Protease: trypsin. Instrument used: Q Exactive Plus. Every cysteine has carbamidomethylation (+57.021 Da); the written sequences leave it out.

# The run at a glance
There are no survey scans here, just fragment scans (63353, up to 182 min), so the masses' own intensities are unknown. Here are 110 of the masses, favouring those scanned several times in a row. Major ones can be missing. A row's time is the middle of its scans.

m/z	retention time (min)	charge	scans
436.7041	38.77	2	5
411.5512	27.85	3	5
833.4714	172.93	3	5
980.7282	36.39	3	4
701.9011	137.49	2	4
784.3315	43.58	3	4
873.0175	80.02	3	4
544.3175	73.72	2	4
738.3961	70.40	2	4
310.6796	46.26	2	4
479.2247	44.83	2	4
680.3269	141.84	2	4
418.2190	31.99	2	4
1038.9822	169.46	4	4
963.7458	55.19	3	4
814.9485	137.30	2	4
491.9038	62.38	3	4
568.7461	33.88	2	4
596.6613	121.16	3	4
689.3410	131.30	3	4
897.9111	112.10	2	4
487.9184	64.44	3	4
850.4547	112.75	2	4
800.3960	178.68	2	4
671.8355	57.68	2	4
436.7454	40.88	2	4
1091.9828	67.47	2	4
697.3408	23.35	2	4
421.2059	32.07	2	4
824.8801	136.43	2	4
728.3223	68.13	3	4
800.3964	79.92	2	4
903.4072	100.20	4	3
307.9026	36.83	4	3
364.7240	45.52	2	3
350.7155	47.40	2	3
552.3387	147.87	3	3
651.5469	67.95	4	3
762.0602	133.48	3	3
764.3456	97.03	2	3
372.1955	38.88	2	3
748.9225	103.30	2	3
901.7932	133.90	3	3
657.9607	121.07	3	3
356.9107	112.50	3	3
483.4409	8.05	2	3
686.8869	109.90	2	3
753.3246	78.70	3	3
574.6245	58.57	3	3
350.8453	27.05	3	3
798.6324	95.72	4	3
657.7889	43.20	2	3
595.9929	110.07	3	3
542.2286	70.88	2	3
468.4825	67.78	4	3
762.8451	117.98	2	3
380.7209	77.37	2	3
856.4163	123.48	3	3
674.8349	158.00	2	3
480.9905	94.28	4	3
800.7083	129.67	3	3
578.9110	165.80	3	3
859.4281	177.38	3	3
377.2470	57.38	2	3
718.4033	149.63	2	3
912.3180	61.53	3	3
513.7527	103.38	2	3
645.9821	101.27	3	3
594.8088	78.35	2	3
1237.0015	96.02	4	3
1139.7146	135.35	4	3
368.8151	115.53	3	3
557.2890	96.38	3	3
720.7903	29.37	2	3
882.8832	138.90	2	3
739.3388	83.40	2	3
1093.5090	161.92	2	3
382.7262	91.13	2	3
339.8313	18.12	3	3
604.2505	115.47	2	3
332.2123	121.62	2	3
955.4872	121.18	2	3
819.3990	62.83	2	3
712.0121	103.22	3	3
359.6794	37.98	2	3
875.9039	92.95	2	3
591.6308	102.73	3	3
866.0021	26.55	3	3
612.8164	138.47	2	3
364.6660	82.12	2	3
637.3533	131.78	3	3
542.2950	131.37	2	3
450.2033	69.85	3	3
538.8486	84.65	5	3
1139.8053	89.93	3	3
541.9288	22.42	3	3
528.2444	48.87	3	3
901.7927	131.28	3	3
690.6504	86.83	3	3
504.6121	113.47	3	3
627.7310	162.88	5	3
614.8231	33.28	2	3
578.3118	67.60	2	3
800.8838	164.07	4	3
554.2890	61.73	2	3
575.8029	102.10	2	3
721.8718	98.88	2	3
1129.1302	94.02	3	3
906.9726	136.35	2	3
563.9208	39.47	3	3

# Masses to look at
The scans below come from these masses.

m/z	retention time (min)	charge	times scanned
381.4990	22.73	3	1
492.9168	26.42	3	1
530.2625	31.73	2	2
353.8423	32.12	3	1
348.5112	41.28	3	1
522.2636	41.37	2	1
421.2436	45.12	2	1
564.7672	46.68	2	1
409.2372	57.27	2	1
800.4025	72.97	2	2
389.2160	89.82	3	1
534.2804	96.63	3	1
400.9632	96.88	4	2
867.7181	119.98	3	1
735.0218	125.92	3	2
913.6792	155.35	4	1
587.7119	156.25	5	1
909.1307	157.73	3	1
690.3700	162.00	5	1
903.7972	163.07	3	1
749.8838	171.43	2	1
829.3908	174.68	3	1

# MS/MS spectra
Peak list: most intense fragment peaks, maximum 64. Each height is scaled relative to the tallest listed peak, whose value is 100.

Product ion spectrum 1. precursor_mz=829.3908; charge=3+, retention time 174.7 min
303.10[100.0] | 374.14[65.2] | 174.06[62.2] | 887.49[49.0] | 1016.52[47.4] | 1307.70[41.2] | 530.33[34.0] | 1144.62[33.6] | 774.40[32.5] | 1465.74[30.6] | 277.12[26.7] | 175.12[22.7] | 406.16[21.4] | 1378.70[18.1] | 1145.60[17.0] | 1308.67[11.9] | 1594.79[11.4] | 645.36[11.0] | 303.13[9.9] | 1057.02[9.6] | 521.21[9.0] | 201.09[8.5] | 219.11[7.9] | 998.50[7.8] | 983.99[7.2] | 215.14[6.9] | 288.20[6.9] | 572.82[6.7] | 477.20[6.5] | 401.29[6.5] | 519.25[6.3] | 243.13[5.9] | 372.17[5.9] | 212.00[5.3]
Suggested sequence: [+42.0106]-MEAFEEIESAYKEIEDEIIR
Certainty: high
Peak assignments: {"b1": 174.06, "y1": 175.12, "EA internal": 201.09, "EI-CO internal": 215.14, "AF internal": 219.11, "EI internal": 243.13, "FE internal": 277.12, "y2": 288.20, "b2": 303.10, "EEI internal": 372.17, "b3": 374.14, "y3": 401.29, "FEE internal": 406.16, "EAFE internal": 477.20, "b4": 521.21, "y4": 530.33, "y9^2": 572.82, "y5": 645.36, "y6": 774.40, "y7": 887.49, "y8-H2O": 998.50, "y8": 1016.52, "y17^2": 1057.02, "y9": 1144.62, "y11": 1378.70, "y12": 1465.74, "y13": 1594.79}

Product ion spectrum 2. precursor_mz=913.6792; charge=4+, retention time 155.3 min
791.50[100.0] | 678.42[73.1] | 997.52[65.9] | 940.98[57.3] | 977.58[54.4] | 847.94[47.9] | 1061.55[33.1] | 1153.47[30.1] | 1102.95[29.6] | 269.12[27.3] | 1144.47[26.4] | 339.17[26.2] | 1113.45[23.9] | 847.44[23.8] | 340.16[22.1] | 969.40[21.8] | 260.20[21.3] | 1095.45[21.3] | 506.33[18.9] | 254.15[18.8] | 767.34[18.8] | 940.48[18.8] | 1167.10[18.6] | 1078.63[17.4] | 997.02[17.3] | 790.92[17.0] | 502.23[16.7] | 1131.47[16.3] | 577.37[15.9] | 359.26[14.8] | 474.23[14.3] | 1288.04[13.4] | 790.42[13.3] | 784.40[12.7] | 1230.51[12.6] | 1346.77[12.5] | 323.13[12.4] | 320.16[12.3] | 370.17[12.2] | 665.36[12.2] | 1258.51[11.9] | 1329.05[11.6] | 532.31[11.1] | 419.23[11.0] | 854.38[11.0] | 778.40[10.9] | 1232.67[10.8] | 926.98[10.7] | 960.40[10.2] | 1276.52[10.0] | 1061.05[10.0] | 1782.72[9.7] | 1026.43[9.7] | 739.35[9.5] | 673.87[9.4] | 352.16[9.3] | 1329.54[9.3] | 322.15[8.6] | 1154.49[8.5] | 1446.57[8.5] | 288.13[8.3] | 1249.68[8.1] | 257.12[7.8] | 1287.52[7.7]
Suggested sequence: [-17.0265]-QLNYQHSDGSYSTFGNHGGGNTPGNTWLTAFVLK
Certainty: high
Peak assignments: {"y2": 260.20, "PGN internal": 269.12, "TW internal": 288.13, "TAF internal": 320.16, "b3": 339.17, "y3": 359.26, "GNTP internal": 370.17, "TAFV internal": 419.23, "a4": 474.23, "b4": 502.23, "y4": 506.33, "y5": 577.37, "y12-NH3^2": 665.36, "y12^2": 673.87, "y6": 678.42, "a6": 739.35, "b6": 767.34, "y7": 791.50, "b7": 854.38, "y18-NH3^2": 926.98, "b17^2": 960.40, "b8": 969.40, "y8": 977.58, "b9": 1026.43, "y9": 1078.63, "b10-H2O": 1095.45, "b21^2": 1102.95, "b10": 1113.45, "b22-H2O^2": 1144.47, "b22^2": 1153.47, "b24^2": 1230.51, "y11-NH3": 1232.67, "y11": 1249.68, "b11-H2O": 1258.51, "b11": 1276.52, "b25^2": 1287.52, "b26-H2O^2": 1329.05, "b26-NH3^2": 1329.54, "b13-H2O": 1446.57, "b16": 1782.72}

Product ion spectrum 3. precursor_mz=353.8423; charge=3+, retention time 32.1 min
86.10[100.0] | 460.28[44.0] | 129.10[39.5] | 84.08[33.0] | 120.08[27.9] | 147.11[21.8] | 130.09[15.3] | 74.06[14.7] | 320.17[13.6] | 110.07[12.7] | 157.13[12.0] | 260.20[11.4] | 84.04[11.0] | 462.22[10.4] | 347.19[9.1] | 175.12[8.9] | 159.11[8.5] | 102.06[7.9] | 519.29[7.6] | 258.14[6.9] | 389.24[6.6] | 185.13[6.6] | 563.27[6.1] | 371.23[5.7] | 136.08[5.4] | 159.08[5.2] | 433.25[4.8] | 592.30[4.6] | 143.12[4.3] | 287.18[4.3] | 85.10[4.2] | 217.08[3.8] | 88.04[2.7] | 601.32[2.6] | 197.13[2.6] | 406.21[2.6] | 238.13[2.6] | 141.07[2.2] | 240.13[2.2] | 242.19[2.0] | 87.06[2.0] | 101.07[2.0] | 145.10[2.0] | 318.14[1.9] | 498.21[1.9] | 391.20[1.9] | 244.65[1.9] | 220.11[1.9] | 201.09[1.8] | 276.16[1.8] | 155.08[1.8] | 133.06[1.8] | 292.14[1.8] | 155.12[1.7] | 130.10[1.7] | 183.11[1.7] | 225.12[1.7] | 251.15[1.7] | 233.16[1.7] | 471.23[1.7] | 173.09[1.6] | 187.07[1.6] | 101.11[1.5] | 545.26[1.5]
Suggested sequence: M[+15.9949]VHLTDAEK
Certainty: high
Peak assignments: {"y1^2": 74.06, "imm. E-H2O": 84.04, "imm. K-NH3": 84.08, "imm. L/I": 86.10, "imm. D": 88.04, "imm. K": 101.11, "imm. E": 102.06, "imm. H": 110.07, "y1-H2O": 129.10, "y1-NH3": 130.09, "y1": 147.11, "b2-CH4SO": 183.11, "y2-H2O": 258.14, "y2": 276.16, "b3-CH4SO": 320.17, "y3": 347.19, "b4-CH4SO": 433.25, "y4": 462.22, "y5-H2O": 545.26, "y5": 563.27}

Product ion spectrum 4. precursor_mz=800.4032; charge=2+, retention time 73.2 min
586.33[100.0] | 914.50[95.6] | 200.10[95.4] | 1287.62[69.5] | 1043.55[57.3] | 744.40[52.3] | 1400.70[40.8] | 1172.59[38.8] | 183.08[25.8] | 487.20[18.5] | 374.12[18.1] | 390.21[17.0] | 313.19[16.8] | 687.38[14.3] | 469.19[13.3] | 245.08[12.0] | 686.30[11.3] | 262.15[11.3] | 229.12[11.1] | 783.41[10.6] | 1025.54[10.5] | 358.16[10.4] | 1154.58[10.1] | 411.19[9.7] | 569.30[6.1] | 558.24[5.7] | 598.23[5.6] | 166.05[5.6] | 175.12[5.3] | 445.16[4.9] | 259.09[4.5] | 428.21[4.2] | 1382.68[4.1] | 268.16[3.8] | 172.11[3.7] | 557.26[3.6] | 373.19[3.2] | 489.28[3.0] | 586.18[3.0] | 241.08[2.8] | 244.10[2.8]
Suggested sequence: AQLDEELGGTPVQSR
Certainty: high
Peak assignments: {"a2": 172.11, "y1": 175.12, "b2-NH3": 183.08, "b2": 200.10, "LD internal": 229.12, "EE-H2O internal": 241.08, "DE internal": 245.08, "EE internal": 259.09, "y2": 262.15, "b3": 313.19, "LDE internal": 358.16, "y3-NH3": 373.19, "DEE internal": 374.12, "y3": 390.21, "b4-NH3": 411.19, "b4": 428.21, "LDEE internal": 487.20, "y4": 489.28, "b5": 557.26, "y5-NH3": 569.30, "y5": 586.33, "b6": 686.30, "y6": 687.38, "y7": 744.40, "y8-H2O": 783.41, "y9": 914.50, "y10-H2O": 1025.54, "y10": 1043.55, "y11-H2O": 1154.58, "y11": 1172.59, "y12": 1287.62, "y13-H2O": 1382.68, "y13": 1400.70}

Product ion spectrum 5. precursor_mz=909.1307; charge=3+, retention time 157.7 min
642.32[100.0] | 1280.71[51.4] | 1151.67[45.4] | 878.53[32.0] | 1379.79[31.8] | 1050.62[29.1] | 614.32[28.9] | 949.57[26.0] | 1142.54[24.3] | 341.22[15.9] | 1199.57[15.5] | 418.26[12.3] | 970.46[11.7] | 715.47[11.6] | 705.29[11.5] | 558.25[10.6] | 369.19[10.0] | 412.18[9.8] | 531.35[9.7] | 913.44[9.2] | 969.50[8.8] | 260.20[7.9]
Suggested sequence: RPDSSVPSSGTAGM[+15.9949]VETTAYALLASLK
Certainty: high
Peak assignments: {"y2": 260.20, "b3": 369.19, "y4": 418.26, "y5": 531.35, "a6": 614.32, "b6": 642.32, "y7": 715.47, "y8": 878.53, "b9": 913.44, "y9": 949.57, "b10": 970.46, "y10": 1050.62, "b12": 1142.54, "y11": 1151.67, "b13": 1199.57, "y12": 1280.71, "y13": 1379.79}

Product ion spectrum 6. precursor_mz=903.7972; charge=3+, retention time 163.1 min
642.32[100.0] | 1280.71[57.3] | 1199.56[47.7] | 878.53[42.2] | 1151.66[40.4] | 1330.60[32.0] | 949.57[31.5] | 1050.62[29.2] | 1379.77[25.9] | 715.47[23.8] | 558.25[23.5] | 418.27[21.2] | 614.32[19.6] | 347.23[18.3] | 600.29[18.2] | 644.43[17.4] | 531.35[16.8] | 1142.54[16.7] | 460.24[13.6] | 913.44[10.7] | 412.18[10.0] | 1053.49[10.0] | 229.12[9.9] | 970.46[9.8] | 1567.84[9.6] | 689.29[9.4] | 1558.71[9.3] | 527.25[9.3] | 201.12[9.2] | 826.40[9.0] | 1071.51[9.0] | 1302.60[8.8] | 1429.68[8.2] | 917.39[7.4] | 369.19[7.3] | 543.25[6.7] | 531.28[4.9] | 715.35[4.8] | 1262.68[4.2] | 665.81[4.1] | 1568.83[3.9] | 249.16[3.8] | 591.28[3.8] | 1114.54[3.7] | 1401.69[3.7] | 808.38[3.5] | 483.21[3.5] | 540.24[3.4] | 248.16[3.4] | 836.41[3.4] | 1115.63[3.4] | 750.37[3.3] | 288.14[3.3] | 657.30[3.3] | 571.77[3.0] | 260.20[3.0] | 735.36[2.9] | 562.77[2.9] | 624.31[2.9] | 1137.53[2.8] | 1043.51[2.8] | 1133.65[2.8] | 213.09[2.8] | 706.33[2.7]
Compared with scan 5, the neutral mass is about 16.00 Da lighter. Recurring here: scan 5's y5, y7, y8, y9, y10, y11, y12 and y13.
Suggested sequence: RPDSSVPSSGTAGMVETTAYALLASLK
Certainty: high
Peak assignments: {"y4-NH3^2": 201.12, "PD internal": 213.09, "VE internal": 229.12, "y2": 260.20, "GMV internal": 288.14, "y3": 347.23, "b3": 369.19, "y4": 418.27, "b11-H2O^2": 527.25, "y5": 531.35, "b5": 543.25, "b12-H2O^2": 562.77, "b12^2": 571.77, "b13-H2O^2": 591.28, "b13^2": 600.29, "a6": 614.32, "b6-H2O": 624.31, "b6": 642.32, "y6": 644.43, "b14^2": 665.81, "b15-H2O^2": 706.33, "y7": 715.47, "b8": 826.40, "y8": 878.53, "b9": 913.44, "y9": 949.57, "b10": 970.46, "a11": 1043.51, "y10": 1050.62, "b11-H2O": 1053.49, "b11": 1071.51, "a12": 1114.54, "y11-H2O": 1133.65, "b12": 1142.54, "y11": 1151.66, "b13": 1199.56, "y12-H2O": 1262.68, "y12": 1280.71, "a14": 1302.60, "b14": 1330.60, "y13": 1379.77, "b15": 1429.68, "b16": 1558.71, "y15": 1567.84}

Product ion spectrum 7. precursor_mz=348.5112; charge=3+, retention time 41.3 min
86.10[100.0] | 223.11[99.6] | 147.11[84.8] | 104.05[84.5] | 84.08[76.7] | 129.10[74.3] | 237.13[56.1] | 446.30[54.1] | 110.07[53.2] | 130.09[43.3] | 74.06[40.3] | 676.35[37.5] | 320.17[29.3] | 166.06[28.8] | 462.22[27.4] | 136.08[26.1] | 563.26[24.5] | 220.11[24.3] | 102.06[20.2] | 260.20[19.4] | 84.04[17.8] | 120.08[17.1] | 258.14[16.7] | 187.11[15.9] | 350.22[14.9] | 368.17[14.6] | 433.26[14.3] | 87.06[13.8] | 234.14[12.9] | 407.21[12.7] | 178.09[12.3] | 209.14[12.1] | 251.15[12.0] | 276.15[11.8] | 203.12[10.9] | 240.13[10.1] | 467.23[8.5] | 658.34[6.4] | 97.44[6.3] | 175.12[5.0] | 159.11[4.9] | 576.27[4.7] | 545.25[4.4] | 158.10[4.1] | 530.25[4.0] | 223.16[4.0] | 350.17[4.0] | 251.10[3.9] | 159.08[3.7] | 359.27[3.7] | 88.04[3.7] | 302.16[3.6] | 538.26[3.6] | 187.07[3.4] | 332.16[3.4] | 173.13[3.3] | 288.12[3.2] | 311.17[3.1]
Against scan 3, the neutral mass is about 15.99 Da lighter. Shared peaks include scan 3's y1, y1^2, y2, y4 and y5.
Suggested sequence: MVHLTDAEK
Certainty: high
Peak assignments: {"y1^2": 74.06, "imm. E-H2O": 84.04, "imm. K-NH3": 84.08, "imm. L/I": 86.10, "imm. D": 88.04, "imm. E": 102.06, "imm. M": 104.05, "imm. H": 110.07, "y1-H2O": 129.10, "y1-NH3": 130.09, "y1": 147.11, "DA-CO internal": 159.08, "DA internal": 187.07, "a2": 203.12, "VH-CO internal": 209.14, "HL-CO internal": 223.16, "VH internal": 237.13, "HL internal": 251.15, "y2-H2O": 258.14, "y2": 276.15, "TDA internal": 288.12, "b3-H2O": 350.17, "VHL internal": 350.22, "b3": 368.17, "y7^2": 407.21, "y4": 462.22, "HLTD internal": 467.23, "y5-H2O": 545.25, "y5": 563.26, "y6-H2O": 658.34, "y6": 676.35}

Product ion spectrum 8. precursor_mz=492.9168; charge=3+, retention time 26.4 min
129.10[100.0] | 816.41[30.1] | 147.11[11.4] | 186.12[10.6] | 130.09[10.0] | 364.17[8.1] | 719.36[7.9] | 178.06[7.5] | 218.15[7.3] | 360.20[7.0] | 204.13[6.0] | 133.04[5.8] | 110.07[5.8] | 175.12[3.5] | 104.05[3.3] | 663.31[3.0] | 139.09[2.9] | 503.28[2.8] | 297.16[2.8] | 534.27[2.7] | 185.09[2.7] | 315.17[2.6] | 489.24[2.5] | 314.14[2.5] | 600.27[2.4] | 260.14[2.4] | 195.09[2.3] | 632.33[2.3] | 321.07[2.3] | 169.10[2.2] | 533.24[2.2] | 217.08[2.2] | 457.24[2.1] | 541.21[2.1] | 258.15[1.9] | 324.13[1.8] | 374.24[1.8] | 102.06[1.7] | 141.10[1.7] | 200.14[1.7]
Suggested sequence: GKESMKPSEEGVAK
Certainty: high
Peak assignments: {"imm. E": 102.06, "imm. M": 104.05, "y1-H2O": 129.10, "y1-NH3": 130.09, "y1": 147.11, "b2-NH3": 169.10, "b2": 186.12, "y2-H2O": 200.14, "y2": 218.15, "b3-H2O": 297.16, "PSE internal": 314.14, "b3": 315.17, "y4": 374.24, "y5": 503.28, "b5": 533.24, "y6": 632.33, "y7": 719.36, "y8": 816.41}

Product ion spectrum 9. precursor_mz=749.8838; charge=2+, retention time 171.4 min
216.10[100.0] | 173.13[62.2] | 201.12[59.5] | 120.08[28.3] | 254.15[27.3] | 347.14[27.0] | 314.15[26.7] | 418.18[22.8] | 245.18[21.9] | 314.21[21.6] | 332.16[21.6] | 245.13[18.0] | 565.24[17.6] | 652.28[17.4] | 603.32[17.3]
Suggested sequence: TNMAFSPFSIASLL
Certainty: fairly high
Peak assignments: {"imm. F": 120.08, "SI-CO internal": 173.13, "SI internal": 201.12, "b2": 216.10, "PF internal": 245.13, "y2": 245.18, "FSP-H2O internal": 314.15, "y3-H2O": 314.21, "FSP internal": 332.16, "b3": 347.14, "b4": 418.18, "b5": 565.24, "PFSIAS internal": 603.32, "b6": 652.28}

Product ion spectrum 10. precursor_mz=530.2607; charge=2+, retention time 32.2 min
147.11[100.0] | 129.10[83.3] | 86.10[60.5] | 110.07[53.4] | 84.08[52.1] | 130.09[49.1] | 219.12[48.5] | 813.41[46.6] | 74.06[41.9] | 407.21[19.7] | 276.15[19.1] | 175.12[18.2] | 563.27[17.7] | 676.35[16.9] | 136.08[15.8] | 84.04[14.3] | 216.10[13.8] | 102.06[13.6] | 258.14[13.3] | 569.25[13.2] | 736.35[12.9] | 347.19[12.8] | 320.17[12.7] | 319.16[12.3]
The same neutral mass as scan 3, at another charge and at about the same time. The peaks in common include that scan's y1, y2, y3 and y5.
Suggested sequence: M[+15.9949]VHLTDAEK
Certainty: high
Peak assignments: {"imm. T": 74.06, "imm. E-H2O": 84.04, "imm. K-NH3": 84.08, "imm. L/I": 86.10, "imm. E": 102.06, "imm. H": 110.07, "y1-H2O": 129.10, "y1-NH3": 130.09, "y1": 147.11, "a2": 219.12, "y2-H2O": 258.14, "y2": 276.15, "b3-CH4SO": 320.17, "y3": 347.19, "y7^2": 407.21, "y5": 563.27, "y6": 676.35, "y7": 813.41}

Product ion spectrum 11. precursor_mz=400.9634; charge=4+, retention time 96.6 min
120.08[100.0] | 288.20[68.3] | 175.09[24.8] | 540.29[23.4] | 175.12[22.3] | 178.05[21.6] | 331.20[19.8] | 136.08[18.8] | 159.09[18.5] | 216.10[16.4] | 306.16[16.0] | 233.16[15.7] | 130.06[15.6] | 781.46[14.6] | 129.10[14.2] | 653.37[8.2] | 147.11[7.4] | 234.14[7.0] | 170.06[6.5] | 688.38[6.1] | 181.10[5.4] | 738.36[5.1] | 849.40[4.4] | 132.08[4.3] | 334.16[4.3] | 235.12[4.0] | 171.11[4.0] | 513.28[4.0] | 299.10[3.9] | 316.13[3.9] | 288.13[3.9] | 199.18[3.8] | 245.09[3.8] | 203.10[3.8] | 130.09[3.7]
Suggested sequence: LFWEPM[+15.9949]KIHDIR
Certainty: high
Peak assignments: {"imm. F": 120.08, "imm. W": 159.09, "y1": 175.12, "a2": 233.16, "PM[+15.9949] internal": 245.09, "WE-CO internal": 288.13, "y2": 288.20, "FW-CO internal": 306.16, "WE internal": 316.13, "FW internal": 334.16, "y8^2": 513.28, "y4": 540.29, "y5": 653.37, "PM[+15.9949]KIHD internal": 738.36, "y6": 781.46}

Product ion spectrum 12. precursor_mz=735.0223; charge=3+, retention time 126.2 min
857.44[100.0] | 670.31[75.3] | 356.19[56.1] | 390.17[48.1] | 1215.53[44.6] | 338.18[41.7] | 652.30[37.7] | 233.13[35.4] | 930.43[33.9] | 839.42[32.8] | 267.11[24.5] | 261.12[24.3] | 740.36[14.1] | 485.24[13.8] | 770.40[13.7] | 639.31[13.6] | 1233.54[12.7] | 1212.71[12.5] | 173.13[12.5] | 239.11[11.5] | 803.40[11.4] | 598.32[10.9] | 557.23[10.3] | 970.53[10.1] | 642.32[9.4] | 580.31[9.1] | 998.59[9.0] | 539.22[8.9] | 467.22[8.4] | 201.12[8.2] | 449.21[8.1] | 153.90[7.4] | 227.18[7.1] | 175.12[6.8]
Suggested sequence: GSTSHSLPYESSISTALEHTV
Certainty: fairly high
Peak assignments: {"y2-H2O": 201.12, "PY-CO internal": 233.13, "HT internal": 239.11, "PY internal": 261.12, "EH internal": 267.11, "y3-H2O": 338.18, "y3": 356.19, "PYE internal": 390.17, "y4-H2O": 467.22, "y4": 485.24, "b6-H2O": 539.22, "b6": 557.23, "y5-H2O": 580.31, "y5": 598.32, "a7": 642.32, "b7-H2O": 652.30, "b7": 670.31, "y7": 770.40, "y8-H2O": 839.42, "y8": 857.44, "b9": 930.43, "y9": 970.53, "b12-H2O": 1215.53, "b12": 1233.54}

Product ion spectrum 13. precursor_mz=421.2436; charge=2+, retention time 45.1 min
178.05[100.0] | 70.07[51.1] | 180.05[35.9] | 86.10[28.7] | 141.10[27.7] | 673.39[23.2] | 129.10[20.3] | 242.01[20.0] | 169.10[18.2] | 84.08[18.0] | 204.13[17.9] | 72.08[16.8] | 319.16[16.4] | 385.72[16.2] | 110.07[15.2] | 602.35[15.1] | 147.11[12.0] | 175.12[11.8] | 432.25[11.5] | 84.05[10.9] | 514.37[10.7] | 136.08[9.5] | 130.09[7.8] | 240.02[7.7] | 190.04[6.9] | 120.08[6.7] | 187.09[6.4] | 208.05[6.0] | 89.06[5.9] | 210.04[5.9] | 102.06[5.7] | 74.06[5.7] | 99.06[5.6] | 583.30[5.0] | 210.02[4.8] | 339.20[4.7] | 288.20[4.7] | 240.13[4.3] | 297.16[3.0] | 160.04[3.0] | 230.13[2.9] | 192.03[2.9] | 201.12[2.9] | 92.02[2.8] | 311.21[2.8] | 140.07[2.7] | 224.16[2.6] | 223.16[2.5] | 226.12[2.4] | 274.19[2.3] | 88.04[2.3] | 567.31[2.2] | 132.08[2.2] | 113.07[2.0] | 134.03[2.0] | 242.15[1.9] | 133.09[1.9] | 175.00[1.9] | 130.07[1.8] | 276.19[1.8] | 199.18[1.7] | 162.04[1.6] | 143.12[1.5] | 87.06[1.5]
Suggested sequence: APAGILN[+0.9840]GK
Certainty: high
Peak assignments: {"imm. P": 70.07, "imm. K-NH3": 84.08, "imm. L/I": 86.10, "y1-H2O": 129.10, "y1-NH3": 130.09, "a2": 141.10, "y1": 147.11, "b2": 169.10, "y2": 204.13, "PAG internal": 226.12, "b3": 240.13, "AGI internal": 242.15, "b4": 297.16, "y3": 319.16, "PAGI internal": 339.20, "y8^2": 385.72, "y4": 432.25, "PAGILN[+0.9840] internal": 567.31, "y6": 602.35, "y7": 673.39}

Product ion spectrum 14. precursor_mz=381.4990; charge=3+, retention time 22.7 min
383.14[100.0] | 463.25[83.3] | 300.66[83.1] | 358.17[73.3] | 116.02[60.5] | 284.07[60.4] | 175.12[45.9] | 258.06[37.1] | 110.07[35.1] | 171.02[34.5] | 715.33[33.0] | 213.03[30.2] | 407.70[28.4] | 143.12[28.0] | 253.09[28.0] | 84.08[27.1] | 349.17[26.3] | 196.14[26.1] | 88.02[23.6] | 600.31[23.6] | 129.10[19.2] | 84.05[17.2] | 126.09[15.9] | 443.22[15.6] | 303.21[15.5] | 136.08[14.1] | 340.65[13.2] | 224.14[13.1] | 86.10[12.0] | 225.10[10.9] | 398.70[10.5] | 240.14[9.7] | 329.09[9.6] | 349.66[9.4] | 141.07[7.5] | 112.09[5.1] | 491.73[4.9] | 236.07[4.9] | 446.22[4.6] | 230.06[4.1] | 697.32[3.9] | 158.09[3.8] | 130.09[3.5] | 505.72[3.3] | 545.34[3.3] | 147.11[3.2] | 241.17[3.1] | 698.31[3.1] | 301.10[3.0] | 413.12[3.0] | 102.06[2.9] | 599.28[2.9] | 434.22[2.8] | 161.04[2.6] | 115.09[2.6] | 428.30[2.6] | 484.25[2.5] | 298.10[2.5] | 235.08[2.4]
Suggested sequence: CN[-17.0265]AVDHCKR
Certainty: fairly high
Peak assignments: {"imm. K-NH3": 84.08, "imm. H": 110.07, "imm. R-NH3": 112.09, "y1-NH3": 158.09, "y1": 175.12, "DH-CO internal": 225.10, "a2": 230.06, "DH internal": 253.09, "b2": 258.06, "HC internal": 298.10, "y4^2": 300.66, "a3": 301.10, "y2": 303.21, "b3": 329.09, "y5-H2O^2": 349.17, "y5-NH3^2": 349.66, "y5^2": 358.17, "y6-H2O^2": 398.70, "y6^2": 407.70, "DHC internal": 413.12, "y7-H2O^2": 434.22, "y7^2": 443.22, "y3-NH3": 446.22, "y3": 463.25, "y8^2": 491.73, "y4": 600.31, "y5-H2O": 697.32, "y5-NH3": 698.31, "y5": 715.33}

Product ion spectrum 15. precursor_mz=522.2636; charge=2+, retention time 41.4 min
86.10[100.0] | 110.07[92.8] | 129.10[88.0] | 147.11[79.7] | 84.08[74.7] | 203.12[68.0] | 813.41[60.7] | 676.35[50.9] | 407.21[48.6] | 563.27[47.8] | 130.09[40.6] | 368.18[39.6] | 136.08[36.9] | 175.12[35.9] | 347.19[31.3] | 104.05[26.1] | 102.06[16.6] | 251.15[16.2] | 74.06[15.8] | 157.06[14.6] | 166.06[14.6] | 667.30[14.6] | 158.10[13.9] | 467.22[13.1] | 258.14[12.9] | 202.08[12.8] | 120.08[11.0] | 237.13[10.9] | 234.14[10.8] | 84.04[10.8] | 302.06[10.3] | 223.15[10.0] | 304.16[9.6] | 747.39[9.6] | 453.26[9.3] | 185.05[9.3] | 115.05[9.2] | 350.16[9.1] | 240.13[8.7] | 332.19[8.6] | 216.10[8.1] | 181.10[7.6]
The same neutral mass as scan 7, in a different charge state and at about the same time. Shared peaks include scan 7's b3, y1, y5, y6 and y7^2.
Suggested sequence: MVHLTDAEK
Certainty: high
Peak assignments: {"imm. T": 74.06, "imm. E-H2O": 84.04, "imm. K-NH3": 84.08, "imm. L/I": 86.10, "imm. E": 102.06, "imm. M": 104.05, "imm. H": 110.07, "y1-H2O": 129.10, "y1-NH3": 130.09, "y1": 147.11, "a2": 203.12, "HL-CO internal": 223.15, "VH internal": 237.13, "HL internal": 251.15, "y2-H2O": 258.14, "y3": 347.19, "b3-H2O": 350.16, "b3": 368.18, "y7^2": 407.21, "HLTD internal": 467.22, "y5": 563.27, "y6": 676.35, "y7": 813.41}

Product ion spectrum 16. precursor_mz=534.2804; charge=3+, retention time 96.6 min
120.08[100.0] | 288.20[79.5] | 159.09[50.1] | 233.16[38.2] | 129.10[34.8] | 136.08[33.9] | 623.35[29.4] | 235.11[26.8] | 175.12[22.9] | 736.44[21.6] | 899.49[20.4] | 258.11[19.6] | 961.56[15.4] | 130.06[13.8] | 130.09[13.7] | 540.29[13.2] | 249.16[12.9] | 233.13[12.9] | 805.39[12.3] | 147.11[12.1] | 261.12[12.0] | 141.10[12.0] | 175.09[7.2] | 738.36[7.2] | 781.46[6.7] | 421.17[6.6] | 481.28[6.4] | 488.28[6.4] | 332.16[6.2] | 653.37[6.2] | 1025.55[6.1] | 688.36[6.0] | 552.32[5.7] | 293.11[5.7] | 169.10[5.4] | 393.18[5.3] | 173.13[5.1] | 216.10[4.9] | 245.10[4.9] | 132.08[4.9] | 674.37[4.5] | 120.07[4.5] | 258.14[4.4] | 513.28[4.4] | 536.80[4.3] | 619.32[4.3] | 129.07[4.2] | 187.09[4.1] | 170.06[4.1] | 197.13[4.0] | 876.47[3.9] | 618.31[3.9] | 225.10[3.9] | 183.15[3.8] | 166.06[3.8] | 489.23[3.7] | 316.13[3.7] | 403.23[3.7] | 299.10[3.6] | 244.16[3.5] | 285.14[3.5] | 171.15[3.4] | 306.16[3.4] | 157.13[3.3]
The same neutral mass as scan 11, in a different charge state and at about the same time. Recurring here: that scan's y1, y2, y4, y5, y6 and y8^2.
Suggested sequence: LFWEPM[+15.9949]KIHDIR
Certainty: high
Peak assignments: {"imm. F": 120.08, "imm. W": 159.09, "y1": 175.12, "a2": 233.16, "PM[+15.9949] internal": 245.10, "y2": 288.20, "WE internal": 316.13, "y3": 403.23, "y8-CH4SO^2": 481.28, "y8^2": 513.28, "y4": 540.29, "y5": 653.37, "PM[+15.9949]KIHD internal": 738.36, "y6": 781.46, "y8-CH4SO": 961.56, "y8": 1025.55}

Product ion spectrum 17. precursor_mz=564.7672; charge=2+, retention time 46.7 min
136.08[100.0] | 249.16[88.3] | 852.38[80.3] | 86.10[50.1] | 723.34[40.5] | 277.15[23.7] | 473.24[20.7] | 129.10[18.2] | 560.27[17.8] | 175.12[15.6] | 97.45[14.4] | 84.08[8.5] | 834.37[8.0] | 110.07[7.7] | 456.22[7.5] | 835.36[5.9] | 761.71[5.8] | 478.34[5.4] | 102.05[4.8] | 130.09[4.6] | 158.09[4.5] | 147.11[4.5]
Suggested sequence: YIEYSPNSR
Certainty: high
Peak assignments: {"imm. L/I": 86.10, "imm. E": 102.05, "imm. Y": 136.08, "y1-NH3": 158.09, "y1": 175.12, "a2": 249.16, "b2": 277.15, "y4-NH3": 456.22, "y4": 473.24, "y5": 560.27, "y6": 723.34, "y7-H2O": 834.37, "y7-NH3": 835.36, "y7": 852.38}

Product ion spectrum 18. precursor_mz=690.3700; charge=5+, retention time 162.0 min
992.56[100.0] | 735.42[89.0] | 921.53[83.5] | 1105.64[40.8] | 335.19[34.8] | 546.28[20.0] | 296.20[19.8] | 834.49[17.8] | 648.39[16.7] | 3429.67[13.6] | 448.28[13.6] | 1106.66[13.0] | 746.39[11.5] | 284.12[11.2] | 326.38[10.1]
Suggested sequence: VTLASHHPADFTPAVHASLDKFLASVSTVLTSK
Certainty: low
Not ruled out: VTLASHHPADFTPAVHASLDKFIASVSTVLTSK (low)
Mass alone cannot separate the I and L versions.
Peak assignments for the first candidate: {"PAD internal": 284.12, "b3-H2O": 296.20, "y3": 335.19, "y4": 448.28, "y6": 648.39, "y7": 735.42, "b7": 746.39, "y8": 834.49, "y9": 921.53, "y10": 992.56, "y11": 1105.64}

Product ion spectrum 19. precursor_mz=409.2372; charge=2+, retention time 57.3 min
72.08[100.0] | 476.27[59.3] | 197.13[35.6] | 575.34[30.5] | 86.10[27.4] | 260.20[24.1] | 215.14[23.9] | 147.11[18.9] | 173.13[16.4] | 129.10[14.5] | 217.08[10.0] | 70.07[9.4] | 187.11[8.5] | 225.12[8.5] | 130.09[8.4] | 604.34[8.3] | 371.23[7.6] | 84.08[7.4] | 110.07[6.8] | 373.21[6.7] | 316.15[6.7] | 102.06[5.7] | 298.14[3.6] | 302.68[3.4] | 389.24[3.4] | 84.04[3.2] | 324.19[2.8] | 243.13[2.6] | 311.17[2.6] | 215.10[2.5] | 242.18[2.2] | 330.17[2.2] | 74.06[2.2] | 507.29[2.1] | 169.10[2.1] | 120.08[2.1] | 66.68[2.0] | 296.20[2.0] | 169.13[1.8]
Suggested sequence: ELVSELK
Certainty: fairly high
Peak assignments: {"imm. V": 72.08, "imm. E-H2O": 84.04, "imm. K-NH3": 84.08, "imm. L/I": 86.10, "a1": 102.06, "y1-H2O": 129.10, "y1-NH3": 130.09, "y1": 147.11, "VS-H2O internal": 169.10, "VS internal": 187.11, "a2": 215.14, "SE internal": 217.08, "b2-H2O": 225.12, "y2-H2O": 242.18, "b2": 243.13, "y2": 260.20, "VSE-H2O internal": 298.14, "VSE internal": 316.15, "b3-H2O": 324.19, "SEL internal": 330.17, "y3-H2O": 371.23, "y3": 389.24, "y4": 476.27, "y5": 575.34}

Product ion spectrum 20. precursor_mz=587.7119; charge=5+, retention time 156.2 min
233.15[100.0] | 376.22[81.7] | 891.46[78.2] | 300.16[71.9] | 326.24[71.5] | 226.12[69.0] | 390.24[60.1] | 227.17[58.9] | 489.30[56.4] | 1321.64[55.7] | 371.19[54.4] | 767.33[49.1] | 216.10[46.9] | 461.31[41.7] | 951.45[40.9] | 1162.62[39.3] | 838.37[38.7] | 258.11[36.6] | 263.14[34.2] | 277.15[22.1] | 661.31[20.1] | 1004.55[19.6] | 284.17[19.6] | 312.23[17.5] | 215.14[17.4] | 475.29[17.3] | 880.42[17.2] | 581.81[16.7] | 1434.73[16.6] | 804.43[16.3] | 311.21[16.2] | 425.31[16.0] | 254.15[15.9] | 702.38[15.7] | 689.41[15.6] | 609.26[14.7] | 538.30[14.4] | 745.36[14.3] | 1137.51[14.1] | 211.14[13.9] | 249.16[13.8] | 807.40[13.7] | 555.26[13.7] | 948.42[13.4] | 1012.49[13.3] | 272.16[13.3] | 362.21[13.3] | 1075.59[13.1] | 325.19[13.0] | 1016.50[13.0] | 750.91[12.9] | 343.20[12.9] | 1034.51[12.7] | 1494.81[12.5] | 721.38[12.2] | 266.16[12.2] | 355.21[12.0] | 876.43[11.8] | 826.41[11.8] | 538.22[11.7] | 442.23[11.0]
Suggested sequence: unidentified

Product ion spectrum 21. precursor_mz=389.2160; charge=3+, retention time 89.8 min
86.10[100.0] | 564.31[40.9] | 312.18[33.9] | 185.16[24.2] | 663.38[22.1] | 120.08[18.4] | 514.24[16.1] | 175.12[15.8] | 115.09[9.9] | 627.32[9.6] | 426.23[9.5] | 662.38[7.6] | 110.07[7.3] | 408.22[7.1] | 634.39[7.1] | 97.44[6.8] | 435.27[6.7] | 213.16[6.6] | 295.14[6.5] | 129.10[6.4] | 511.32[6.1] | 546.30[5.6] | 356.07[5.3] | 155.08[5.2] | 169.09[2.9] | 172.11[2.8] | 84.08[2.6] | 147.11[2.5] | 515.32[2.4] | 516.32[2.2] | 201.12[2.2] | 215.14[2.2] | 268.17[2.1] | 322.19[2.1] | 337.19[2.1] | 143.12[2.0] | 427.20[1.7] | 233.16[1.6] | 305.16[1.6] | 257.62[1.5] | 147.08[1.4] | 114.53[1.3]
Suggested sequence: PGLSALLSDHR
Certainty: high
Peak assignments: {"imm. L/I": 86.10, "imm. H": 110.07, "b2": 155.08, "y1": 175.12, "LS internal": 201.12, "y4^2": 257.62, "b3": 268.17, "y5-H2O^2": 305.16, "y2": 312.18, "b4-H2O": 337.19, "b5-H2O": 408.22, "b5": 426.23, "y3": 427.20, "y4": 514.24, "y5": 627.32, "b7-H2O": 634.39}

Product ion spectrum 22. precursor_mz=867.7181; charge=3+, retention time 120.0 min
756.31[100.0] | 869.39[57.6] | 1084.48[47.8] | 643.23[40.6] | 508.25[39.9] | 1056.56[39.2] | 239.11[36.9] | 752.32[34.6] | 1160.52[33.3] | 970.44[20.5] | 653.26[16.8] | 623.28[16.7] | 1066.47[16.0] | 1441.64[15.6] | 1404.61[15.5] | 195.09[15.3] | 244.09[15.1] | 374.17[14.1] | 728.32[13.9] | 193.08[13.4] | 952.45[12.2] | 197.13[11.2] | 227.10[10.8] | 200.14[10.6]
Suggested sequence: THSDSDILTNIEDPSSHVPEFSSS
Certainty: fairly high
Peak assignments: {"y2": 193.08, "VP internal": 197.13, "PE internal": 227.10, "b2": 239.11, "PEF internal": 374.17, "PSSHV internal": 508.25, "b6": 643.23, "a7": 728.32, "b7": 756.31, "b8": 869.39, "b9": 970.44, "b10-H2O": 1066.47, "b10": 1084.48, "y11": 1160.52, "b13": 1441.64}

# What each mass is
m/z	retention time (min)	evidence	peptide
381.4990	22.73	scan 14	CN[-17.0265]AVDHCKR
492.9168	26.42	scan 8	GKESMKPSEEGVAK
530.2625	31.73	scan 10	M[+15.9949]VHLTDAEK
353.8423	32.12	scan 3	M[+15.9949]VHLTDAEK
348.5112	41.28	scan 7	MVHLTDAEK
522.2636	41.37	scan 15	MVHLTDAEK
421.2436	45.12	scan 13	APAGILN[+0.9840]GK
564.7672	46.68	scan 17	YIEYSPNSR
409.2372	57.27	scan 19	ELVSELK
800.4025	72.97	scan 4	AQLDEELGGTPVQSR
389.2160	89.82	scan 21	PGLSALLSDHR
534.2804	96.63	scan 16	LFWEPM[+15.9949]KIHDIR
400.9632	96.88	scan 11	LFWEPM[+15.9949]KIHDIR
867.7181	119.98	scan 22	THSDSDILTNIEDPSSHVPEFSSS
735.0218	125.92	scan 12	GSTSHSLPYESSISTALEHTV
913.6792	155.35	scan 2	[-17.0265]-QLNYQHSDGSYSTFGNHGGGNTPGNTWLTAFVLK
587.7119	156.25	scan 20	no label
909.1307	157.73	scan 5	RPDSSVPSSGTAGM[+15.9949]VETTAYALLASLK
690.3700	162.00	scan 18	VTLASHHPADFTPAVHASLDKFLASVSTVLTSK (I or L uncertain)
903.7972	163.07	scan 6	RPDSSVPSSGTAGMVETTAYALLASLK
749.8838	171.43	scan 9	TNMAFSPFSIASLL
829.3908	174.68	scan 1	[+42.0106]-MEAFEEIESAYKEIEDEIIR